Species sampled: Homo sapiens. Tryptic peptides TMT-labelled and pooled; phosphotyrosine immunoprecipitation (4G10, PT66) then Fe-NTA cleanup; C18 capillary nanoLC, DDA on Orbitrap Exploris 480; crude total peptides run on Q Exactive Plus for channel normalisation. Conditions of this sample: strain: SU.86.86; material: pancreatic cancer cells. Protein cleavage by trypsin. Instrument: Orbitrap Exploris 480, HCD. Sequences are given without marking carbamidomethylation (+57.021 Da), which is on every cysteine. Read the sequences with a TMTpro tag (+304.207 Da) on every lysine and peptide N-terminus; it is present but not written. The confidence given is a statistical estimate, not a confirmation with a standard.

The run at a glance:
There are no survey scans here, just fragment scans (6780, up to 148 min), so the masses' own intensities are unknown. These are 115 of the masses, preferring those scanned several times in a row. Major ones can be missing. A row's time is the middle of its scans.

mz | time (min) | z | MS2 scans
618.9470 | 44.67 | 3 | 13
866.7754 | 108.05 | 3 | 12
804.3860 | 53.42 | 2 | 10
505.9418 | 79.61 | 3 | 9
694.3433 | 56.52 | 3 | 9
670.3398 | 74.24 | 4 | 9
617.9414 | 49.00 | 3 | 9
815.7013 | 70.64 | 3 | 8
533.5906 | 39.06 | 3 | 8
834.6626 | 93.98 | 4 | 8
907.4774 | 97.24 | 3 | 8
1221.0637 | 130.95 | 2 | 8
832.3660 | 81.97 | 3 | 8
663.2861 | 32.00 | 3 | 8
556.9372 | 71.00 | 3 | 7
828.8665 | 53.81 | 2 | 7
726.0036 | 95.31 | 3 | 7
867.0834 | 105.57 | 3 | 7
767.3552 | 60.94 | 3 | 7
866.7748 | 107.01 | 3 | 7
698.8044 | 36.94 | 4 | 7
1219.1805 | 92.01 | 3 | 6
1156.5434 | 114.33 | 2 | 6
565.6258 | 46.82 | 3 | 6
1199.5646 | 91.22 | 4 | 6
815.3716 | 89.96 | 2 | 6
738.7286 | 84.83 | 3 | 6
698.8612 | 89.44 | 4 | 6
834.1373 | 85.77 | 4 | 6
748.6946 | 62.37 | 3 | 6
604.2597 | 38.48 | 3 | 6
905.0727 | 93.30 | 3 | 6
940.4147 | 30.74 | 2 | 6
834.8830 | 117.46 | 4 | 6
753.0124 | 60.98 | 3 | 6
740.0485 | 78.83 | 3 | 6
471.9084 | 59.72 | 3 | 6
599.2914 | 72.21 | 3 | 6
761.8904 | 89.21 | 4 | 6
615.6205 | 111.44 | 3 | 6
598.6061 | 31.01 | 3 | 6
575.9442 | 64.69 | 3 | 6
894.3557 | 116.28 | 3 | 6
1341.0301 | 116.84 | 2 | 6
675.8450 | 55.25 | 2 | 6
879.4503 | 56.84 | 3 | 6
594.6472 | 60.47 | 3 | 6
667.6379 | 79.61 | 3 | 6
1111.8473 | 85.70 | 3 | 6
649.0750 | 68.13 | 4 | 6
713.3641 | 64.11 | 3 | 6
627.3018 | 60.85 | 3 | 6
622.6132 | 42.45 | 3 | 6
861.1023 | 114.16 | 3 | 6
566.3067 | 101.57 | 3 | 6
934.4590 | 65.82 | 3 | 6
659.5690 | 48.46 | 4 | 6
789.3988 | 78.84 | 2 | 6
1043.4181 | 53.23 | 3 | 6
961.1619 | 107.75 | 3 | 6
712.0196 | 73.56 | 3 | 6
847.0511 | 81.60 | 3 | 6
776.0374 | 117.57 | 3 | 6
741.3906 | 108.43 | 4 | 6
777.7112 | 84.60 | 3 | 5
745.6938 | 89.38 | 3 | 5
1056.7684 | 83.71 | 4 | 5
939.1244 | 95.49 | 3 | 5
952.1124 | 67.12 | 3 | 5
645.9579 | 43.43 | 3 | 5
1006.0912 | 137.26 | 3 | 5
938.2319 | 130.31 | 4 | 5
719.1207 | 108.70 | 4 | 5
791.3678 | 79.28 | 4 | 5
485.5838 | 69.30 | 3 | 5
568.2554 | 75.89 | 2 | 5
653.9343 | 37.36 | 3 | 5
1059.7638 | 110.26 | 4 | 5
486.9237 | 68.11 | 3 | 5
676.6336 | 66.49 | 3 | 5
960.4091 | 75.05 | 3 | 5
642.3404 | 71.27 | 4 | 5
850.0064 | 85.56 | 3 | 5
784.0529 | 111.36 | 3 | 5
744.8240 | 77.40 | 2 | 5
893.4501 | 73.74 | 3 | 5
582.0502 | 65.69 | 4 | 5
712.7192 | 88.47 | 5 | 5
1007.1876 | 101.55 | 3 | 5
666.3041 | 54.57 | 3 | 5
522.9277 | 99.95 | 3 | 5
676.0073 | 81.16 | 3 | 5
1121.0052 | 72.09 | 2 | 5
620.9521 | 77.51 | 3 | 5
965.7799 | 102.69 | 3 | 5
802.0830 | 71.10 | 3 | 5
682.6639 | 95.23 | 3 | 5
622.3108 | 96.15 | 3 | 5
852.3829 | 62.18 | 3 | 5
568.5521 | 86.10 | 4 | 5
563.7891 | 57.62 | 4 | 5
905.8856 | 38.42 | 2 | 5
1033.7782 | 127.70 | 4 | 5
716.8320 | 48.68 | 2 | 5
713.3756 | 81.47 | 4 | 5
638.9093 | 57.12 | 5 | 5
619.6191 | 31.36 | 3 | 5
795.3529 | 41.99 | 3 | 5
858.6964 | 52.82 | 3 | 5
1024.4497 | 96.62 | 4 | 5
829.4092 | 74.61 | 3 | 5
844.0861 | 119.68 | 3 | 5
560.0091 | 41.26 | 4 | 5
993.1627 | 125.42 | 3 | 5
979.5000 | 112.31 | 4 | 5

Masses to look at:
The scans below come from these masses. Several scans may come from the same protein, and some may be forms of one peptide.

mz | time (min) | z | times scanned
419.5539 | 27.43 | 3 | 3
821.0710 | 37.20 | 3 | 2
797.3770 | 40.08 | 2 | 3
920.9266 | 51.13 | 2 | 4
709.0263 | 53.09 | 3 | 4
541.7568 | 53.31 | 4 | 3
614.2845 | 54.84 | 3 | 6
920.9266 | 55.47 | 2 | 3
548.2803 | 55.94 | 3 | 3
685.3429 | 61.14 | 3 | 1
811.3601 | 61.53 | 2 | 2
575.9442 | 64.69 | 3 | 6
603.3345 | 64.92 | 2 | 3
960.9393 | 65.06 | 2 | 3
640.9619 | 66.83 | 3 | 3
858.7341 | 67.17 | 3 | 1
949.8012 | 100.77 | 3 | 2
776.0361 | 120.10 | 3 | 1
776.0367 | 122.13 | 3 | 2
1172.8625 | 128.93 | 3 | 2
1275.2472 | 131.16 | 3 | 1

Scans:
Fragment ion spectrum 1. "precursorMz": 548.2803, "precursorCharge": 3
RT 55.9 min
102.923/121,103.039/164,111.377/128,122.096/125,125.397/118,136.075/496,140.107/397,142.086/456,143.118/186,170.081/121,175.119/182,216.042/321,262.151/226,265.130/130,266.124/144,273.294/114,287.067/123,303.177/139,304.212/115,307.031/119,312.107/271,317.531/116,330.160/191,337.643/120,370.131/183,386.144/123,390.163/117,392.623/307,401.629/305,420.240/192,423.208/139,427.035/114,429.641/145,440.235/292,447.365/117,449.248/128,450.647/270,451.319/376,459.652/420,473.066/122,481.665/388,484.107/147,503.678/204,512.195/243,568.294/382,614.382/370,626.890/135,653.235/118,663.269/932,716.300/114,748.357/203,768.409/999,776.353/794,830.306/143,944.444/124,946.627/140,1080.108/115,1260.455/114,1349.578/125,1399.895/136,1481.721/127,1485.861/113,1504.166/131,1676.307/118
Assignment: DY(ph)LVSLQHQR
Est. probability: 0.99
Competing matches: none
Protein: TRAF2 and NCK-interacting protein kinase (TNIK, Q9UKE5)
Peak annotations: 175.119 = y1, 303.177 = y2, 440.235 = y3, 568.294 = y4, 768.409 = y6, 420.240 = b1, 663.269 = b2, 776.353 = b3, 423.208 = y3-NH3, 944.444 = b5-H2O, 748.357 = a3, 136.075 = imm. Y, 216.042 = imm. Y(ph)

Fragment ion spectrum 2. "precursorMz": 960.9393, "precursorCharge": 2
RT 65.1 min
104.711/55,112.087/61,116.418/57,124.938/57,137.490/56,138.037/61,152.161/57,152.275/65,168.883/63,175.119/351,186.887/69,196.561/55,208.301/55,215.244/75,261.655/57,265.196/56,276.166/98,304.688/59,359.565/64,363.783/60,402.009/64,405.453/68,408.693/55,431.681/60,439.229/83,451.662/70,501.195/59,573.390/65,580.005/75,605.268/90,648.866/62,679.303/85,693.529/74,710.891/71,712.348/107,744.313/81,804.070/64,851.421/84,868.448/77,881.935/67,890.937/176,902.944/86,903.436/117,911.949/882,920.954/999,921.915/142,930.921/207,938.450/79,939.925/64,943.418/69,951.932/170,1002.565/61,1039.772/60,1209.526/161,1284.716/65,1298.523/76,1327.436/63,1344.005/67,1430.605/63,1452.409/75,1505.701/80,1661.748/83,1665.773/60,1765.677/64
Assignment: EYDRLY(ph)EEYTR
Est. probability: 0.98
Competing matches: none
Protein: Phosphatidylinositol 3-kinase regulatory subunit alpha (PIK3R1, P27986) (or a close relative)
Peak annotations: 175.119 = y1, 276.166 = y2, 439.229 = y3, 1209.526 = y8, 605.268 = y8^2+, 744.313 = y10^2+, 712.348 = b3, 868.448 = b4, 679.303 = y5-H2O, 851.421 = b4-NH3, 911.949 = p-H3PO4^2+, 951.932 = p-H2O^2+, 112.087 = imm. R-NH3

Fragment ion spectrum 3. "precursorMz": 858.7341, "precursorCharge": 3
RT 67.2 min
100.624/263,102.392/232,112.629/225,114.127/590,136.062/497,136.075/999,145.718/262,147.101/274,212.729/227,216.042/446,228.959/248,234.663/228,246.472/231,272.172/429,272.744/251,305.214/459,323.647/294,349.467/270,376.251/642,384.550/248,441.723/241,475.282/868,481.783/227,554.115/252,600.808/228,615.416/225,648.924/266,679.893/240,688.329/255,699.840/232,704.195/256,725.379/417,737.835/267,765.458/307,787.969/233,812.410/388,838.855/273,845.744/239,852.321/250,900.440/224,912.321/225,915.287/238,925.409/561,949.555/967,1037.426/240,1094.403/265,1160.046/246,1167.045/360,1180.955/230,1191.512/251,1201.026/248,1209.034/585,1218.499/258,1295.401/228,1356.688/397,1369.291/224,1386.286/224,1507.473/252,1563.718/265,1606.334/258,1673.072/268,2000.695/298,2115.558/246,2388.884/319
Assignment: AYADSY(ph)YYEDGGMKPR
Est. probability: 0.70
Competing matches: AYADSYY(ph)YEDGGMKPR 0.15
The site of the modification is ambiguous.
Protein: Coiled-coil domain-containing protein 50 (CCDC50, Q8IVM0)
Peak annotations, assuming the first: 272.172 = y2, 949.555 = y6, 475.282 = y6^2+, 1356.688 = y9, 925.409 = y12^2+, 376.251 = b1, 725.379 = b4, 812.410 = b5, 1218.499 = b7, 1037.426 = b6-H2O, 136.075 = imm. Y, 216.042 = imm. Y(ph), 305.214 = cleaved tag

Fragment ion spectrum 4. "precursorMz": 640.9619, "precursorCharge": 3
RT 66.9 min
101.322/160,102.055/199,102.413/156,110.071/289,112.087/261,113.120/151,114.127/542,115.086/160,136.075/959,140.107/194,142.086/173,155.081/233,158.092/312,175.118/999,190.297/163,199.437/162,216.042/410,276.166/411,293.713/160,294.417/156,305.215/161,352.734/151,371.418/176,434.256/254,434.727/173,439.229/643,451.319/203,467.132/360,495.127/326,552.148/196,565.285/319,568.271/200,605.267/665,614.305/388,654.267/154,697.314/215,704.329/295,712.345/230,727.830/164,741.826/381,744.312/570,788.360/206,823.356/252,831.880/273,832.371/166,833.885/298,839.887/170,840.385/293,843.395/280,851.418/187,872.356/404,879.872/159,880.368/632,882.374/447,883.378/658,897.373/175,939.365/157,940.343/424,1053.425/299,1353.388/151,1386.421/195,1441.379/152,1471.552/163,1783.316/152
The same neutral mass as scan 2, in a different charge state, but 2 min later. Recurring here: that scan's b3, y1, y2, y3, y8^2+ and y10^2+.
Assignment: EYDRLY(ph)EEYTR
Est. probability: 0.99
Competing matches: none
Protein: Phosphatidylinositol 3-kinase regulatory subunit alpha (PIK3R1, P27986) (or a close relative)
Peak annotations: 175.118 = y1, 276.166 = y2, 439.229 = y3, 568.271 = y4, 697.314 = y5, 940.343 = y6, 1053.425 = y7, 605.267 = y8^2+, 744.312 = y10^2+, 434.256 = b1, 712.345 = b3, 434.727 = b4^2+, 741.826 = b8^2+, 823.356 = b9^2+, 158.092 = y1-NH3, 654.267 = y9-NH3^2+, 851.418 = b4-NH3, 102.055 = imm. E, 112.087 = imm. R-NH3, 136.075 = imm. Y, 216.042 = imm. Y(ph), 305.215 = cleaved tag

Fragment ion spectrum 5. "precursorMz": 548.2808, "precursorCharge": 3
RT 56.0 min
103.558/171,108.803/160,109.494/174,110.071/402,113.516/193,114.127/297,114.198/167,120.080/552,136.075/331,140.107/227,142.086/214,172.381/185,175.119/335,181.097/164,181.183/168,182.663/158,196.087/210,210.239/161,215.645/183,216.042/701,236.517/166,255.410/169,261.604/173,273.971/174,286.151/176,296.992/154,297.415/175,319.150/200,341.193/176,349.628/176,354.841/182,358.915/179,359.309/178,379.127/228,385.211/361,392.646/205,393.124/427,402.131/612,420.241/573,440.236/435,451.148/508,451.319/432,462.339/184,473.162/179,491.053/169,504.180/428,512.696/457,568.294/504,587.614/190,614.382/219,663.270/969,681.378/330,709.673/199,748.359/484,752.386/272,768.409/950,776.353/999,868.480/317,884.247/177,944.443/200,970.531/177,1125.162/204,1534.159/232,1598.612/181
Same precursor as scan 1 and at about the same time. Shared peaks include that scan's b1, b2, b3, y1, y3, y4 and y6.
Assignment: DY(ph)LVSLQHQR
Est. probability: 0.99
Competing matches: none
Protein: TRAF2 and NCK-interacting protein kinase (TNIK, Q9UKE5)
Peak annotations: 175.119 = y1, 440.236 = y3, 568.294 = y4, 681.378 = y5, 341.193 = y5^2+, 768.409 = y6, 420.241 = b1, 663.270 = b2, 776.353 = b3, 286.151 = y2-NH3, 944.443 = b5-H2O, 748.359 = a3, 110.071 = imm. H, 136.075 = imm. Y, 216.042 = imm. Y(ph)

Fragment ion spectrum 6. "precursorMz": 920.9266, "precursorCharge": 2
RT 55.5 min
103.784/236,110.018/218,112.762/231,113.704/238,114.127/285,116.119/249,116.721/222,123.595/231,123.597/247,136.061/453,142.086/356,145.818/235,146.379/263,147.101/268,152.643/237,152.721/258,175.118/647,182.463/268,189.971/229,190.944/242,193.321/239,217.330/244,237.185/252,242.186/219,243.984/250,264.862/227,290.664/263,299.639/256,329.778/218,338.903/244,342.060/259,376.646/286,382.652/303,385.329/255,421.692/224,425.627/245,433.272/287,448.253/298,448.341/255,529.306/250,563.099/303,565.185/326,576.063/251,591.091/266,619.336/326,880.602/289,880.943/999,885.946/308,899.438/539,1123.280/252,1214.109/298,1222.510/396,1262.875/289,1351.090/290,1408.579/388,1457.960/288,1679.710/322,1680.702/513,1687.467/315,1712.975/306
Assignment: QADSEMTGY(ph)VVTR
Est. probability: 0.90
Competing matches: none
Protein: Mitogen-activated protein kinase 12 (MAPK12, P53778)
Peak annotations: 175.118 = y1, 1222.510 = y10, 1408.579 = y12, 433.272 = b1, 619.336 = b3

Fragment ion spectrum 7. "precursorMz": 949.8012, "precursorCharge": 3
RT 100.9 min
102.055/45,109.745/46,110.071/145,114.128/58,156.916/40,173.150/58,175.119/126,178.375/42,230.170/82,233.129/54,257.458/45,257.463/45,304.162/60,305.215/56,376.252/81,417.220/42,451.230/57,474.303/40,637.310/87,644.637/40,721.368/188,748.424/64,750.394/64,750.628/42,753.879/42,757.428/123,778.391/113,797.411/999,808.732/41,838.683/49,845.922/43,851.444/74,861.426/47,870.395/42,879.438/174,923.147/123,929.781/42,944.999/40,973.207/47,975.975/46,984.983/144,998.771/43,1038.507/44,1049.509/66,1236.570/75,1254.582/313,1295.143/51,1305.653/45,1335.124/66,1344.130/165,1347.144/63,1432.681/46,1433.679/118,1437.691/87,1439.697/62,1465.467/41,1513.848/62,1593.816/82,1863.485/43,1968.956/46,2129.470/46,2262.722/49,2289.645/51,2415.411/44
Assignment: ATEDGTPYDPY(ph)KALWFER
Est. probability: 0.98
Competing matches: none
Protein: Oxysterol-binding protein 1 (OSBP, P22059)
Peak annotations: 175.119 = y1, 304.162 = y2, 451.230 = y3, 637.310 = y4, 750.394 = y5, 1593.816 = y9, 797.411 = y9^2+, 1968.956 = y12, 984.983 = y12^2+, 1236.570 = y17^2+, 376.252 = b1, 721.368 = b4, 778.391 = b5, 879.438 = b6, 1254.582 = b9, 1049.509 = b13^2+, 845.922 = y10-H2O^2+, 975.975 = y12-H2O^2+, 861.426 = b6-H2O, 851.444 = a6, 102.055 = imm. E, 305.215 = cleaved tag

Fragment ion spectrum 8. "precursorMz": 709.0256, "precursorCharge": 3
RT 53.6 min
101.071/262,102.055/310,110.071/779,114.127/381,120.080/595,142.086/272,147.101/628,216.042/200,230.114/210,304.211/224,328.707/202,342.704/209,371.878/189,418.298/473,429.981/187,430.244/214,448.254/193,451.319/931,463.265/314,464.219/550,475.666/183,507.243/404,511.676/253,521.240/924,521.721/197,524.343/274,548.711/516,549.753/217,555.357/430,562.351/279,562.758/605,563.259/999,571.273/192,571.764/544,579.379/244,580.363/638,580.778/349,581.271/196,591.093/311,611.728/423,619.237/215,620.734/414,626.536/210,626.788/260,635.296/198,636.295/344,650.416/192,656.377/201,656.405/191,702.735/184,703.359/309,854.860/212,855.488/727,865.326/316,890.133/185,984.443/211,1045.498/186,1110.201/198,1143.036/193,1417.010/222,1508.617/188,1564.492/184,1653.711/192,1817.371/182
Assignment: LHEY(ph)NTQFQEK
Est. probability: 0.99
Competing matches: none
Protein: Phosphatidylinositol 3-kinase regulatory subunit alpha (PIK3R1, P27986)
Peak annotations: 451.319 = y1, 580.363 = y2, 855.488 = y4, 418.298 = b1, 555.357 = b2, 342.704 = b3^2+, 464.219 = b4^2+, 521.240 = b5^2+, 571.764 = b6^2+, 562.351 = y2-H2O, 562.758 = b6-H2O^2+, 626.788 = b7-H2O^2+, 656.405 = a3, 230.114 = int(TQ), 101.071 = imm. Q, 102.055 = imm. E, 110.071 = imm. H, 120.080 = imm. F, 216.042 = imm. Y(ph)

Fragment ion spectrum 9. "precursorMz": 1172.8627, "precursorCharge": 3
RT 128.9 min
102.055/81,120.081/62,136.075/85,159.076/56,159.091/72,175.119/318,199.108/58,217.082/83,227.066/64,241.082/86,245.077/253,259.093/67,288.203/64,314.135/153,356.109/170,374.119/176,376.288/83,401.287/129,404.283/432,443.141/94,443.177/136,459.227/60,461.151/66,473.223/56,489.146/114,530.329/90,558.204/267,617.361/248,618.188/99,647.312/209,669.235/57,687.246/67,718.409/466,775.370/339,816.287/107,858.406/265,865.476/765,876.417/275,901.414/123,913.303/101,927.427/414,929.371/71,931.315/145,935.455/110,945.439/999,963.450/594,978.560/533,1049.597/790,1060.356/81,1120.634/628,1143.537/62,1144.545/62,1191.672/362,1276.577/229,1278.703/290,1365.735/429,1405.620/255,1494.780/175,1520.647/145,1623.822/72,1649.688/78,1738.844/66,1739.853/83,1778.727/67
Assignment: VY(ph)QTSPTDEDEEDEESSAAALFTSELLR
Est. probability: 0.99
Competing matches: none
Protein: TRAF2 and NCK-interacting protein kinase (TNIK, Q9UKE5)
Peak annotations: 175.119 = y1, 288.203 = y2, 401.287 = y3, 530.329 = y4, 617.361 = y5, 718.409 = y6, 865.476 = y7, 978.560 = y8, 1049.597 = y9, 1120.634 = y10, 1191.672 = y11, 1278.703 = y12, 1365.735 = y13, 1494.780 = y14, 1623.822 = y15, 1738.844 = y16, 404.283 = b1, 647.312 = b2, 775.370 = b3, 876.417 = b4, 963.450 = b5, 1276.577 = b8, 1405.620 = b9, 1520.647 = b10, 1649.688 = b11, 1778.727 = b12, 858.406 = b4-H2O, 945.439 = b5-H2O, 1143.537 = b7-H2O, 376.288 = a1, 935.455 = a5, 159.076 = int(SA), 199.108 = int(PT), 217.082 = int(TD), 227.066 = int(DE-H2O), 241.082 = int(EE-H2O), 245.077 = int(DE), 259.093 = int(EE), 314.135 = int(PTD), 356.109 = int(EDE-H2O), 374.119 = int(EDE), 443.177 = int(PTDE), 461.151 = int(TDED), 489.146 = int(DEDE), 558.204 = int(PTDED), 687.246 = int(PTDEDE), 102.055 = imm. E, 120.081 = imm. F, 136.075 = imm. Y, 1144.545 = b7-H2O isotope, 1739.853 = y16 isotope

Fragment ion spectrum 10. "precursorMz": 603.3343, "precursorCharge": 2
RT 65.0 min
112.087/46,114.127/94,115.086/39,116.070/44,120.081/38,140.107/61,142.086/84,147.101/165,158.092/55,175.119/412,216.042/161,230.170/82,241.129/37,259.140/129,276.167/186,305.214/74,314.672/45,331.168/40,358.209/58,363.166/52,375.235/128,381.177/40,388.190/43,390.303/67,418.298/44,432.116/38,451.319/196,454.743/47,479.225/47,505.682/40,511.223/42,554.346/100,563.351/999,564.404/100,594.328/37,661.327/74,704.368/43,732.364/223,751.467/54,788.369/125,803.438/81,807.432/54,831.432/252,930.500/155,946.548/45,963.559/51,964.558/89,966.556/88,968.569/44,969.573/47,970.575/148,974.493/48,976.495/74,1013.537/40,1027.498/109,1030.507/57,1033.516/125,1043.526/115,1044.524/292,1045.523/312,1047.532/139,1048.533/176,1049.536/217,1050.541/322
Assignment: LY(ph)AVVTR
Est. probability: 0.99
Competing matches: none
Protein: Tyrosine-protein kinase Lyn (LYN, P07948)
Peak annotations: 175.119 = y1, 276.167 = y2, 375.235 = y3, 788.369 = y6, 418.298 = b1, 661.327 = b2, 732.364 = b3, 831.432 = b4, 930.500 = b5, 158.092 = y1-NH3, 259.140 = y2-NH3, 358.209 = y3-NH3, 1013.537 = b6-H2O, 390.303 = a1, 704.368 = a3, 803.438 = a4, 554.346 = p-H3PO4^2+, 594.328 = p-H2O^2+, 112.087 = imm. R-NH3, 216.042 = imm. Y(ph), 305.214 = cleaved tag

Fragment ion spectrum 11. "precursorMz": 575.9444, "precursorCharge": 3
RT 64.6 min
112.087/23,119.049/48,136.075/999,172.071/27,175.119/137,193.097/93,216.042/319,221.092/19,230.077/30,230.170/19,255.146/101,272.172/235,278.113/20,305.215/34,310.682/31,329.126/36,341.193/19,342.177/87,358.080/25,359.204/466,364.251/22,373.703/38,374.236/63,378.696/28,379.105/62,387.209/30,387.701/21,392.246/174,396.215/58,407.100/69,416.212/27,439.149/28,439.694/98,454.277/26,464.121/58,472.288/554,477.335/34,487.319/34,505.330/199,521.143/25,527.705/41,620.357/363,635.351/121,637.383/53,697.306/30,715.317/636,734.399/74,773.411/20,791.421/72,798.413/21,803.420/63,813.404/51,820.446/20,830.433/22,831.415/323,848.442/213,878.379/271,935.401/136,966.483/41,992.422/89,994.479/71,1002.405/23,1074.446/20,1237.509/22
Assignment: SLDNGGYY(ph)ISPR
Est. probability: 0.95
Competing matches: none
Protein: Tyrosine-protein kinase Lyn (LYN, P07948)
Peak annotations: 175.119 = y1, 272.172 = y2, 359.204 = y3, 472.288 = y4, 715.317 = y5, 878.379 = y6, 439.694 = y6^2+, 935.401 = y7, 992.422 = y8, 392.246 = b1, 505.330 = b2, 620.357 = b3, 734.399 = b4, 791.421 = b5, 848.442 = b6, 255.146 = y2-NH3, 341.193 = y3-H2O, 342.177 = y3-NH3, 454.277 = y4-H2O, 697.306 = y5-H2O, 487.319 = b2-H2O, 773.411 = b5-H2O, 830.433 = b6-H2O, 831.415 = b6-NH3, 994.479 = b7-NH3, 1237.509 = b8-NH3, 364.251 = a1, 477.335 = a2, 820.446 = a6, 172.071 = int(NG), 193.097 = int(GY-CO), 221.092 = int(GY), 230.077 = int(DN), 278.113 = int(GGY), 379.105 = int(YY(ph)-CO), 407.100 = int(YY(ph)), 464.121 = int(GYY(ph)), 521.143 = int(GGYY(ph)), 112.087 = imm. R-NH3, 136.075 = imm. Y, 216.042 = imm. Y(ph), 305.215 = cleaved tag

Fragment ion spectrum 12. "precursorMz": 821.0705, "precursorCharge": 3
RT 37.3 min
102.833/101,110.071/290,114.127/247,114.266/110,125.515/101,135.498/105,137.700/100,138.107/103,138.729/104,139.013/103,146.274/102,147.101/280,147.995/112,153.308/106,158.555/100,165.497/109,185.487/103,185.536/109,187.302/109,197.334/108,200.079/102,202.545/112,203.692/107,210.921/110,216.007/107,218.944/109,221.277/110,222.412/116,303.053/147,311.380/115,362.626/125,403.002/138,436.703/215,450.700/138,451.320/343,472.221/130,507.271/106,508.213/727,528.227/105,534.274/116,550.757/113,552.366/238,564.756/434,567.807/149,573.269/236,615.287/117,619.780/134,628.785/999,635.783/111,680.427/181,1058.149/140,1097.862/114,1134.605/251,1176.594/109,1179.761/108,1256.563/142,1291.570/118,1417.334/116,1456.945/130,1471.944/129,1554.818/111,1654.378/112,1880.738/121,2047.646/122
Assignment: SQY(ph)HDLQAPDNQQTK
Est. probability: 0.99
Competing matches: none
Protein: SH2 domain-containing protein 4A (SH2D4A, Q9H788)
Peak annotations: 451.320 = y1, 552.366 = y2, 680.427 = y3, 1134.605 = y7, 567.807 = y7^2+, 450.700 = b4^2+, 508.213 = b5^2+, 564.756 = b6^2+, 1256.563 = b7, 628.785 = b7^2+, 619.780 = b7-H2O^2+, 110.071 = imm. H

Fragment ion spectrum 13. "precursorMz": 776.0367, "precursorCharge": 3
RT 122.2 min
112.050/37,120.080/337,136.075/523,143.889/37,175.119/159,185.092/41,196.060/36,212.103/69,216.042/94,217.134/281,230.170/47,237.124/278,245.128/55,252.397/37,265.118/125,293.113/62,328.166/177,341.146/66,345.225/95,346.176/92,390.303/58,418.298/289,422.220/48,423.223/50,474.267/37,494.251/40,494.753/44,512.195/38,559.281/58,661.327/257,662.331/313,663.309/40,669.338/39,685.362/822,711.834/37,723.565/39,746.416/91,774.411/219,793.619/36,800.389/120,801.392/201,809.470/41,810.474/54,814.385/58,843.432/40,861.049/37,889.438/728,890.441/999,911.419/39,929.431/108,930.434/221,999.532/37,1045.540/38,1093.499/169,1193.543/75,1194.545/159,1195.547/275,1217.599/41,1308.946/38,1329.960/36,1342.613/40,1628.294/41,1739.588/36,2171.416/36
Assignment: IY(ph)IDPFTYEDPNEAVR
Est. probability: 0.99
Competing matches: none
Protein: Ephrin type-B receptor 2 (EPHB2, P29323) (or a close relative)
Peak annotations: 175.119 = y1, 345.225 = y3, 474.267 = y4, 685.362 = y6, 800.389 = y7, 929.431 = y8, 1193.543 = y10, 418.298 = b1, 661.327 = b2, 774.411 = b3, 889.438 = b4, 911.419 = y8-H2O, 390.303 = a1, 746.416 = a3, 212.103 = int(PN), 217.134 = int(PF-CO), 237.124 = int(TY-CO), 245.128 = int(PF), 265.118 = int(TY), 293.113 = int(YE), 328.166 = int(PFT-H2O), 341.146 = int(PNE), 346.176 = int(PFT), 120.080 = imm. F, 136.075 = imm. Y, 216.042 = imm. Y(ph)

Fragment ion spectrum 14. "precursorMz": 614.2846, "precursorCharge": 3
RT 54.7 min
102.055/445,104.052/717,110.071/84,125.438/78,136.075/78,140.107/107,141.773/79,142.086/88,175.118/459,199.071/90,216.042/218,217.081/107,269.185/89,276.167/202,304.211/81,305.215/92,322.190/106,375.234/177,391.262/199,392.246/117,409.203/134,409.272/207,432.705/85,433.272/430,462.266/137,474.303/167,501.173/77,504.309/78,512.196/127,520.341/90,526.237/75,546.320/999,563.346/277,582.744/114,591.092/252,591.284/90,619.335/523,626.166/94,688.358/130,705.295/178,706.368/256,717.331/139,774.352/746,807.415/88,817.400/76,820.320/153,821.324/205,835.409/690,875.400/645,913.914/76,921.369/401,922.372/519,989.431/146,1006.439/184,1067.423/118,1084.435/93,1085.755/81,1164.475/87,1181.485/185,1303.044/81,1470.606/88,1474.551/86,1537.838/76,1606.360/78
Same neutral mass as scan 6, in a different charge state. The peaks in common include that scan's b1, b3 and y1.
Assignment: QADSEMTGY(ph)VVTR
Est. probability: 0.99
Competing matches: none
Protein: Mitogen-activated protein kinase 12 (MAPK12, P53778)
Peak annotations: 175.118 = y1, 276.167 = y2, 375.234 = y3, 474.303 = y4, 717.331 = y5, 774.352 = y6, 875.400 = y7, 1006.439 = y8, 433.272 = b1, 504.309 = b2, 619.335 = b3, 706.368 = b4, 835.409 = b5, 688.358 = b4-H2O, 817.400 = b5-H2O, 807.415 = a5, 199.071 = int(SE-H2O), 217.081 = int(SE), 501.173 = int(TGY(ph)V), 102.055 = imm. E, 104.052 = imm. M, 136.075 = imm. Y, 216.042 = imm. Y(ph), 305.215 = cleaved tag

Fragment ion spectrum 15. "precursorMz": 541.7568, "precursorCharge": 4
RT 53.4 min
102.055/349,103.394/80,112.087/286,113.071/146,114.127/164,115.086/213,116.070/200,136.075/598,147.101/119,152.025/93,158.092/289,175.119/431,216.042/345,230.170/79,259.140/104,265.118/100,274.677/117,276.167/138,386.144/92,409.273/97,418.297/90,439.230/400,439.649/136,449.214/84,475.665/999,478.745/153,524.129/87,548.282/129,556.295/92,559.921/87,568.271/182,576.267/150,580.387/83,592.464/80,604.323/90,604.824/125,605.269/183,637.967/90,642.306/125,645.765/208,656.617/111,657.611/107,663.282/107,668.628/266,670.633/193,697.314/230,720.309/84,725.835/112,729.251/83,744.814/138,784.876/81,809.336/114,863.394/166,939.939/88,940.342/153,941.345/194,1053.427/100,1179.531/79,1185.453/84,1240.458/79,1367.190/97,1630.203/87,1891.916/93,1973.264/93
Against scan 2, this peptide measures about 243.13 Da heavier. Shared peaks include that scan's y1, y2, y3 and y8^2+.
Assignment: SREYDRLY(ph)EEYTR
Est. probability: 0.99
Competing matches: none
Protein: Phosphatidylinositol 3-kinase regulatory subunit alpha (PIK3R1, P27986)
Peak annotations: 175.119 = y1, 276.167 = y2, 439.230 = y3, 568.271 = y4, 697.314 = y5, 940.342 = y6, 1053.427 = y7, 605.269 = y8^2+, 274.677 = b2^2+, 556.295 = b6^2+, 863.394 = b10^2+, 158.092 = y1-NH3, 259.140 = y2-NH3, 604.323 = b7-NH3^2+, 725.835 = b8-NH3^2+, 449.214 = int(REY), 548.282 = int(YDRL), 102.055 = imm. E, 112.087 = imm. R-NH3, 136.075 = imm. Y, 216.042 = imm. Y(ph), 604.824 = b7-NH3^2+ isotope

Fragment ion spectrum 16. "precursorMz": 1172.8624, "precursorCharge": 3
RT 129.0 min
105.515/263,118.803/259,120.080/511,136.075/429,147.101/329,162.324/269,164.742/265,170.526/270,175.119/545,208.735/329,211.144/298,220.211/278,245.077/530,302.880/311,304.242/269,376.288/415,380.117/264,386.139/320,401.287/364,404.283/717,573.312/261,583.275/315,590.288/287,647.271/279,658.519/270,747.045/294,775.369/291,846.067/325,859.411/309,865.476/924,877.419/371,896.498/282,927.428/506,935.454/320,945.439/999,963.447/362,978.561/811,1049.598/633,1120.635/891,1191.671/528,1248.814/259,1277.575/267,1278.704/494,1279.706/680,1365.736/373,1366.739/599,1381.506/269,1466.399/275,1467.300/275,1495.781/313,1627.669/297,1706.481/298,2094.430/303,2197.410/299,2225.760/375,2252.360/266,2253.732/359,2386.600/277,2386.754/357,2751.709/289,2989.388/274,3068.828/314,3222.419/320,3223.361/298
Same precursor as scan 9 and at about the same time. The peaks in common include scan 9's y3, y7, y8, y9, y10, y11, y12 and y13.
Assignment: VY(ph)QTSPTDEDEEDEESSAAALFTSELLR
Est. probability: 0.90
Competing matches: none
Protein: TRAF2 and NCK-interacting protein kinase (TNIK, Q9UKE5)
Peak annotations: 175.119 = y1, 401.287 = y3, 865.476 = y7, 978.561 = y8, 1049.598 = y9, 1120.635 = y10, 1191.671 = y11, 1278.704 = y12, 1365.736 = y13, 1277.575 = y23^2+, 404.283 = b1, 775.369 = b3, 963.447 = b5, 945.439 = b5-H2O, 376.288 = a1, 935.454 = a5, 120.080 = imm. F, 136.075 = imm. Y, 1279.706 = y12 isotope, 1366.739 = y13 isotope

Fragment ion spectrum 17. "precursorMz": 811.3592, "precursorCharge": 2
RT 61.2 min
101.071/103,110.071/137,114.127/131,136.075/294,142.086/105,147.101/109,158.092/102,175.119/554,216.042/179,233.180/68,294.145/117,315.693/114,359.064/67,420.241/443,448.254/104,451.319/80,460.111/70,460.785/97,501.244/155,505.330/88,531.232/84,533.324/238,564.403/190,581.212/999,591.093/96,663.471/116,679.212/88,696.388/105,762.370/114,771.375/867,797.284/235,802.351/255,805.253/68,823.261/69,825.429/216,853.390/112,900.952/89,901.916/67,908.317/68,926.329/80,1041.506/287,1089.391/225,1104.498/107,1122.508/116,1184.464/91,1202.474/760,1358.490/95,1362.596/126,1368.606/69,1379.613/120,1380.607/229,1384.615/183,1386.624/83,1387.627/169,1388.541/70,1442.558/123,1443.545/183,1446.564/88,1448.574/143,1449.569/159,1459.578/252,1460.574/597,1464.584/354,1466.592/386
Assignment: DIYETDYY(ph)R
Est. probability: 0.60
Competing matches: DIYETDY(ph)YR 0.40
The site of the modification is ambiguous.
Protein: Insulin receptor (INSR, P06213) (or a close relative)
Peak annotations, assuming the first: 175.119 = y1, 581.212 = y3, 797.284 = y5, 926.329 = y6, 1089.391 = y7, 1202.474 = y8, 420.241 = b1, 533.324 = b2, 696.388 = b3, 825.429 = b4, 1041.506 = b6, 158.092 = y1-NH3, 679.212 = y4-NH3, 908.317 = y6-H2O, 1184.464 = y8-H2O, 505.330 = a2, 762.370 = p-H3PO4^2+, 802.351 = p-H2O^2+, 136.075 = imm. Y, 216.042 = imm. Y(ph)

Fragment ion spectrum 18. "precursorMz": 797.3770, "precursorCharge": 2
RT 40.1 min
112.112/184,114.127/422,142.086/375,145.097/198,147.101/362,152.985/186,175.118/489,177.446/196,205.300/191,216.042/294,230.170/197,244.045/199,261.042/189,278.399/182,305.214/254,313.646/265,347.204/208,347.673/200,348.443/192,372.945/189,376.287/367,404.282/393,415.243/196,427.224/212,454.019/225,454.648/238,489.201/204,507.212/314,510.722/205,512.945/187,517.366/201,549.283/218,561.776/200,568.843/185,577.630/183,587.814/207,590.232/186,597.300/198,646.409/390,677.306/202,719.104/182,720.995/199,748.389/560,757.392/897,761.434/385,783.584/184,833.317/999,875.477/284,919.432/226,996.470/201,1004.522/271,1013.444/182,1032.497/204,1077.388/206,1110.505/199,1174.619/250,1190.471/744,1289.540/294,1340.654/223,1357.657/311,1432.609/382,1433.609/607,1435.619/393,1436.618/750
Assignment: VIEDNEY(ph)TAR
Est. probability: 0.99
Competing matches: none
Protein: Tyrosine-protein kinase Lyn (LYN, P07948) (or a close relative)
Peak annotations: 175.118 = y1, 347.204 = y3, 590.232 = y4, 833.317 = y6, 1077.388 = y8, 1190.471 = y9, 404.282 = b1, 517.366 = b2, 646.409 = b3, 761.434 = b4, 875.477 = b5, 1004.522 = b6, 376.287 = a1, 748.389 = p-H3PO4^2+, 216.042 = imm. Y(ph), 305.214 = cleaved tag

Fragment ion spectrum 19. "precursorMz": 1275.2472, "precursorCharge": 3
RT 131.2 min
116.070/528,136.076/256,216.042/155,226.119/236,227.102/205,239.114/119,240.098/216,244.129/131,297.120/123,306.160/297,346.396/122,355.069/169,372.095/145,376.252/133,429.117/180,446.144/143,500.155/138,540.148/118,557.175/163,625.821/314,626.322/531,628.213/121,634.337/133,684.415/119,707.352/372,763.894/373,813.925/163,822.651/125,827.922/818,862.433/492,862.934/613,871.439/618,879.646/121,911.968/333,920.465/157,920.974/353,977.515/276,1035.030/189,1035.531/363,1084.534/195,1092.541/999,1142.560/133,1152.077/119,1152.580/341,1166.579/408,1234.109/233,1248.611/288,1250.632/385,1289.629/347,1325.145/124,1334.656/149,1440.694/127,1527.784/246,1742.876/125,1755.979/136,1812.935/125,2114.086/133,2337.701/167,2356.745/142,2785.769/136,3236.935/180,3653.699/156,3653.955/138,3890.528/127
Assignment: AEERPTFDYLQSVLDDFYTATEGQY(ph)QQQP
Est. probability: 0.45
Competing matches: AEERPTFDYLQSVLDDFY(ph)TATEGQYQQQP 0.45
The site of the modification is ambiguous.
Protein: Tyrosine-protein kinase Lyn (LYN, P07948)
Peak annotations, assuming the first: 116.070 = y1, 244.129 = y2, 376.252 = b1, 634.337 = b3, 1250.632 = b8, 625.821 = b8^2+, 707.352 = b9^2+, 763.894 = b10^2+, 827.922 = b11^2+, 871.439 = b12^2+, 920.974 = b13^2+, 977.515 = b14^2+, 1035.030 = b15^2+, 1092.541 = b16^2+, 226.119 = y2-H2O, 227.102 = y2-NH3, 862.433 = b12-H2O^2+, 862.934 = b12-NH3^2+, 911.968 = b13-H2O^2+, 1289.629 = b19-NH3^2+, 1325.145 = b20-NH3^2+, 372.095 = int(QY(ph)), 429.117 = int(GQY(ph)), 500.155 = int(QY(ph)Q), 557.175 = int(GQY(ph)Q), 628.213 = int(QY(ph)QQ), 136.076 = imm. Y, 216.042 = imm. Y(ph), 1035.531 = b15^2+ isotope

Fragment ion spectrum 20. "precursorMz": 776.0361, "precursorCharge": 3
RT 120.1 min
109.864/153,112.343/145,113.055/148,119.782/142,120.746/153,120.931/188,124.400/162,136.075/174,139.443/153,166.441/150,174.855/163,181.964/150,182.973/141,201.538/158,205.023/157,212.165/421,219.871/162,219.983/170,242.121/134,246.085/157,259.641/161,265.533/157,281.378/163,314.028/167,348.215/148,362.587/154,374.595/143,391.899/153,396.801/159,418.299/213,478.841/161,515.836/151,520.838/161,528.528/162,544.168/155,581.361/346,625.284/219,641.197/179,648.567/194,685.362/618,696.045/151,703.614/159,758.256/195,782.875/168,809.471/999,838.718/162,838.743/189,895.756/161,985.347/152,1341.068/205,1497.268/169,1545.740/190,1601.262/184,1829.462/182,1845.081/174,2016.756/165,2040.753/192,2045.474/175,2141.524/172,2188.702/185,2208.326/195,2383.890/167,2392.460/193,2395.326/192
Assignment: IYIDPFTY(ph)EDPNEAVR
Est. probability: 0.90
Competing matches: none
Protein: Ephrin type-B receptor 2 (EPHB2, P29323) (or a close relative)
Peak annotations: 685.362 = y6, 418.299 = b1, 581.361 = b2, 809.471 = b4, 136.075 = imm. Y

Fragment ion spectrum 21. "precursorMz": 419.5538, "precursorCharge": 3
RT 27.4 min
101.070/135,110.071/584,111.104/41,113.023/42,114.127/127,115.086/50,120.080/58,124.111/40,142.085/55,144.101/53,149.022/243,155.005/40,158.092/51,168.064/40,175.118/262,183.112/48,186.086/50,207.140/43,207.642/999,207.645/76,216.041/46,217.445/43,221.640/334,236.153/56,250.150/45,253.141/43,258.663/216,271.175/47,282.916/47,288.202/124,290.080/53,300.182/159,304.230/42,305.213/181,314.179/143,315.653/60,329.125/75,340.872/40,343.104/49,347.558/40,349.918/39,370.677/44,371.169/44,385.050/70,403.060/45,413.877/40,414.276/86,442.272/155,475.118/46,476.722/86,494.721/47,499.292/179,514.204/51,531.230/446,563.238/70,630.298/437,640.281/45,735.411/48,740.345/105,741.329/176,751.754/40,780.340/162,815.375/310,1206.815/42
Assignment: HGQVY(ph)LR
Est. probability: 0.99
Competing matches: none
Protein: Ras association domain-containing protein 1 (RASSF1, Q9NS23)
Peak annotations: 175.118 = y1, 288.202 = y2, 531.230 = y3, 630.298 = y4, 315.653 = y4^2+, 815.375 = y6, 442.272 = b1, 221.640 = b1^2+, 499.292 = b2, 250.150 = b2^2+, 314.179 = b3^2+, 158.092 = y1-NH3, 271.175 = y2-NH3, 514.204 = y3-NH3, 741.329 = y5-NH3, 371.169 = y5-NH3^2+, 414.276 = a1, 413.877 = p-NH3^3+, 186.086 = int(GQ), 343.104 = int(VY(ph)), 101.070 = imm. Q, 110.071 = imm. H, 216.041 = imm. Y(ph), 305.213 = cleaved tag

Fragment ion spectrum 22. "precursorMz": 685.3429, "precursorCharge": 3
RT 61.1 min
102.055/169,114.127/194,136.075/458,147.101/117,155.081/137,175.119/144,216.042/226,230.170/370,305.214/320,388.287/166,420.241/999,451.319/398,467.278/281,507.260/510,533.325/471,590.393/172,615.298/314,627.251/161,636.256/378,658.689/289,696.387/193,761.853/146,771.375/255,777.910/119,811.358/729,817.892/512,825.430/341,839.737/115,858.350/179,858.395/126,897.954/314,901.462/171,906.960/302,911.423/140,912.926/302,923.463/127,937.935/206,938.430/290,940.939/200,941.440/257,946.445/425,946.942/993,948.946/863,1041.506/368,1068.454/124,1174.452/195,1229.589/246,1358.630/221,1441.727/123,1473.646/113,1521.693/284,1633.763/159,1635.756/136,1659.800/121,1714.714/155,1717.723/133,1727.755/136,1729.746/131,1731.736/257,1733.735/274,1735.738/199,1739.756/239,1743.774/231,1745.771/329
Assignment: DIYETDYY(ph)RK
Est. probability: 0.65
Competing matches: DIYETDY(ph)YRK 0.35
The site of the modification is ambiguous.
Protein: Insulin receptor (INSR, P06213) (or a close relative)
Peak annotations, assuming the first: 451.319 = y1, 507.260 = y4^2+, 1229.589 = y6, 615.298 = y6^2+, 1358.630 = y7, 1521.693 = y8, 817.892 = y9^2+, 420.241 = b1, 533.325 = b2, 696.387 = b3, 825.430 = b4, 1041.506 = b6, 590.393 = y2-NH3, 102.055 = imm. E, 136.075 = imm. Y, 216.042 = imm. Y(ph), 305.214 = cleaved tag

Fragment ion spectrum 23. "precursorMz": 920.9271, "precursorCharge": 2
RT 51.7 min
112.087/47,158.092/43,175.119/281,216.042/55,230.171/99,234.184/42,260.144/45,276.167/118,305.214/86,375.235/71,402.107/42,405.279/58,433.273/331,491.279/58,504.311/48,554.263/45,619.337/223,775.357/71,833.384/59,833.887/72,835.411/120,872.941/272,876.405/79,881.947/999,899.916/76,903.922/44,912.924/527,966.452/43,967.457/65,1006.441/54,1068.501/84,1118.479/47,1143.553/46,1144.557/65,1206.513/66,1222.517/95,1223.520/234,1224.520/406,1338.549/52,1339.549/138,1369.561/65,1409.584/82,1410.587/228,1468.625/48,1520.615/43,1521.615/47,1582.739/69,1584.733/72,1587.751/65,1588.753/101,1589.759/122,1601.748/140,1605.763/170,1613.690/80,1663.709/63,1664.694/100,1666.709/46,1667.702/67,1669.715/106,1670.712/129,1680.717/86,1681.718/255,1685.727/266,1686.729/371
Same precursor as scan 6, but 4 min earlier. Shared peaks include that scan's b1, b3, y1 and y10.
Assignment: QADSEMTGY(ph)VVTR
Est. probability: 0.98
Competing matches: none
Protein: Mitogen-activated protein kinase 12 (MAPK12, P53778)
Peak annotations: 175.119 = y1, 276.167 = y2, 375.235 = y3, 1006.441 = y8, 1222.517 = y10, 433.273 = b1, 504.311 = b2, 619.337 = b3, 835.411 = b5, 966.452 = b6, 158.092 = y1-NH3, 405.279 = a1, 112.087 = imm. R-NH3, 216.042 = imm. Y(ph), 305.214 = cleaved tag

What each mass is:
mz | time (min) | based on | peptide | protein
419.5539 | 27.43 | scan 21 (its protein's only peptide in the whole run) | HGQVY(ph)LR | RASSF1 (rests on one peptide)
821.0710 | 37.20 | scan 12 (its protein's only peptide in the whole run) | SQY(ph)HDLQAPDNQQTK | SH2D4A (rests on one peptide)
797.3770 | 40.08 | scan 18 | VIEDNEY(ph)TAR | LYN (or a close relative)
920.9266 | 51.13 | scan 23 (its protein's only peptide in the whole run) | QADSEMTGY(ph)VVTR | MAPK12 (rests on one peptide)
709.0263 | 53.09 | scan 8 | LHEY(ph)NTQFQEK | PIK3R1
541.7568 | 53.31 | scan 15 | SREYDRLY(ph)EEYTR | PIK3R1
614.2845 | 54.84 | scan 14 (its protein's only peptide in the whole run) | QADSEMTGY(ph)VVTR | MAPK12 (rests on one peptide)
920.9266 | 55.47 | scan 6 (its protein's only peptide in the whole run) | QADSEMTGY(ph)VVTR | MAPK12 (rests on one peptide)
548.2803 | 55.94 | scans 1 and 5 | DY(ph)LVSLQHQR | TNIK
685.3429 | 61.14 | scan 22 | DIYETDYY(ph)RK (site uncertain) | INSR (or a close relative)
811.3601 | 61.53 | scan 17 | DIYETDYY(ph)R (site uncertain) | INSR (or a close relative)
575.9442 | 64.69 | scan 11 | SLDNGGYY(ph)ISPR | LYN
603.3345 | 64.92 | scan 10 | LY(ph)AVVTR | LYN
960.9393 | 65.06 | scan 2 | EYDRLY(ph)EEYTR | PIK3R1 (or a close relative)
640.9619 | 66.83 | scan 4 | EYDRLY(ph)EEYTR | PIK3R1 (or a close relative)
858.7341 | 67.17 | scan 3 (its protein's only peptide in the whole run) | AYADSY(ph)YYEDGGMKPR (site uncertain) | CCDC50 (rests on one peptide)
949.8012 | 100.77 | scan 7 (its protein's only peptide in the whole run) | ATEDGTPYDPY(ph)KALWFER | OSBP (rests on one peptide)
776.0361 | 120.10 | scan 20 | IYIDPFTY(ph)EDPNEAVR | EPHB2 (or a close relative)
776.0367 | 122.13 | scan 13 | IY(ph)IDPFTYEDPNEAVR | EPHB2 (or a close relative)
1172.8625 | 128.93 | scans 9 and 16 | VY(ph)QTSPTDEDEEDEESSAAALFTSELLR | TNIK
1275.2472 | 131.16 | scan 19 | AEERPTFDYLQSVLDDFYTATEGQY(ph)QQQP (site uncertain) | LYN

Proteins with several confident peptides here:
- Scans 1, 5, 9 and 16: 2 peptides of TRAF2 and NCK-interacting protein kinase (TNIK, Q9UKE5). These scans cover residues 498-507 and 981-1008 of its 1360 residues.
- Scans 2, 4, 8 and 15: 3 peptides of Phosphatidylinositol 3-kinase regulatory subunit alpha (PIK3R1, P27986). These scans cover residues 449-472 of its 724 residues. 1 of the peptides could also come from a close relative.
- Scans 10, 11, 18 and 19: 4 peptides of Tyrosine-protein kinase Lyn (LYN, P07948). These scans cover residues 187-198, 305-311, 391-400 and 484-512 of its 512 residues. 1 of the peptides could also come from a close relative.
- Scans 17 and 22: 2 peptides of Insulin receptor (INSR, P06213). These scans cover residues 1183-1192 of its 1382 residues. Each could also come from a close relative.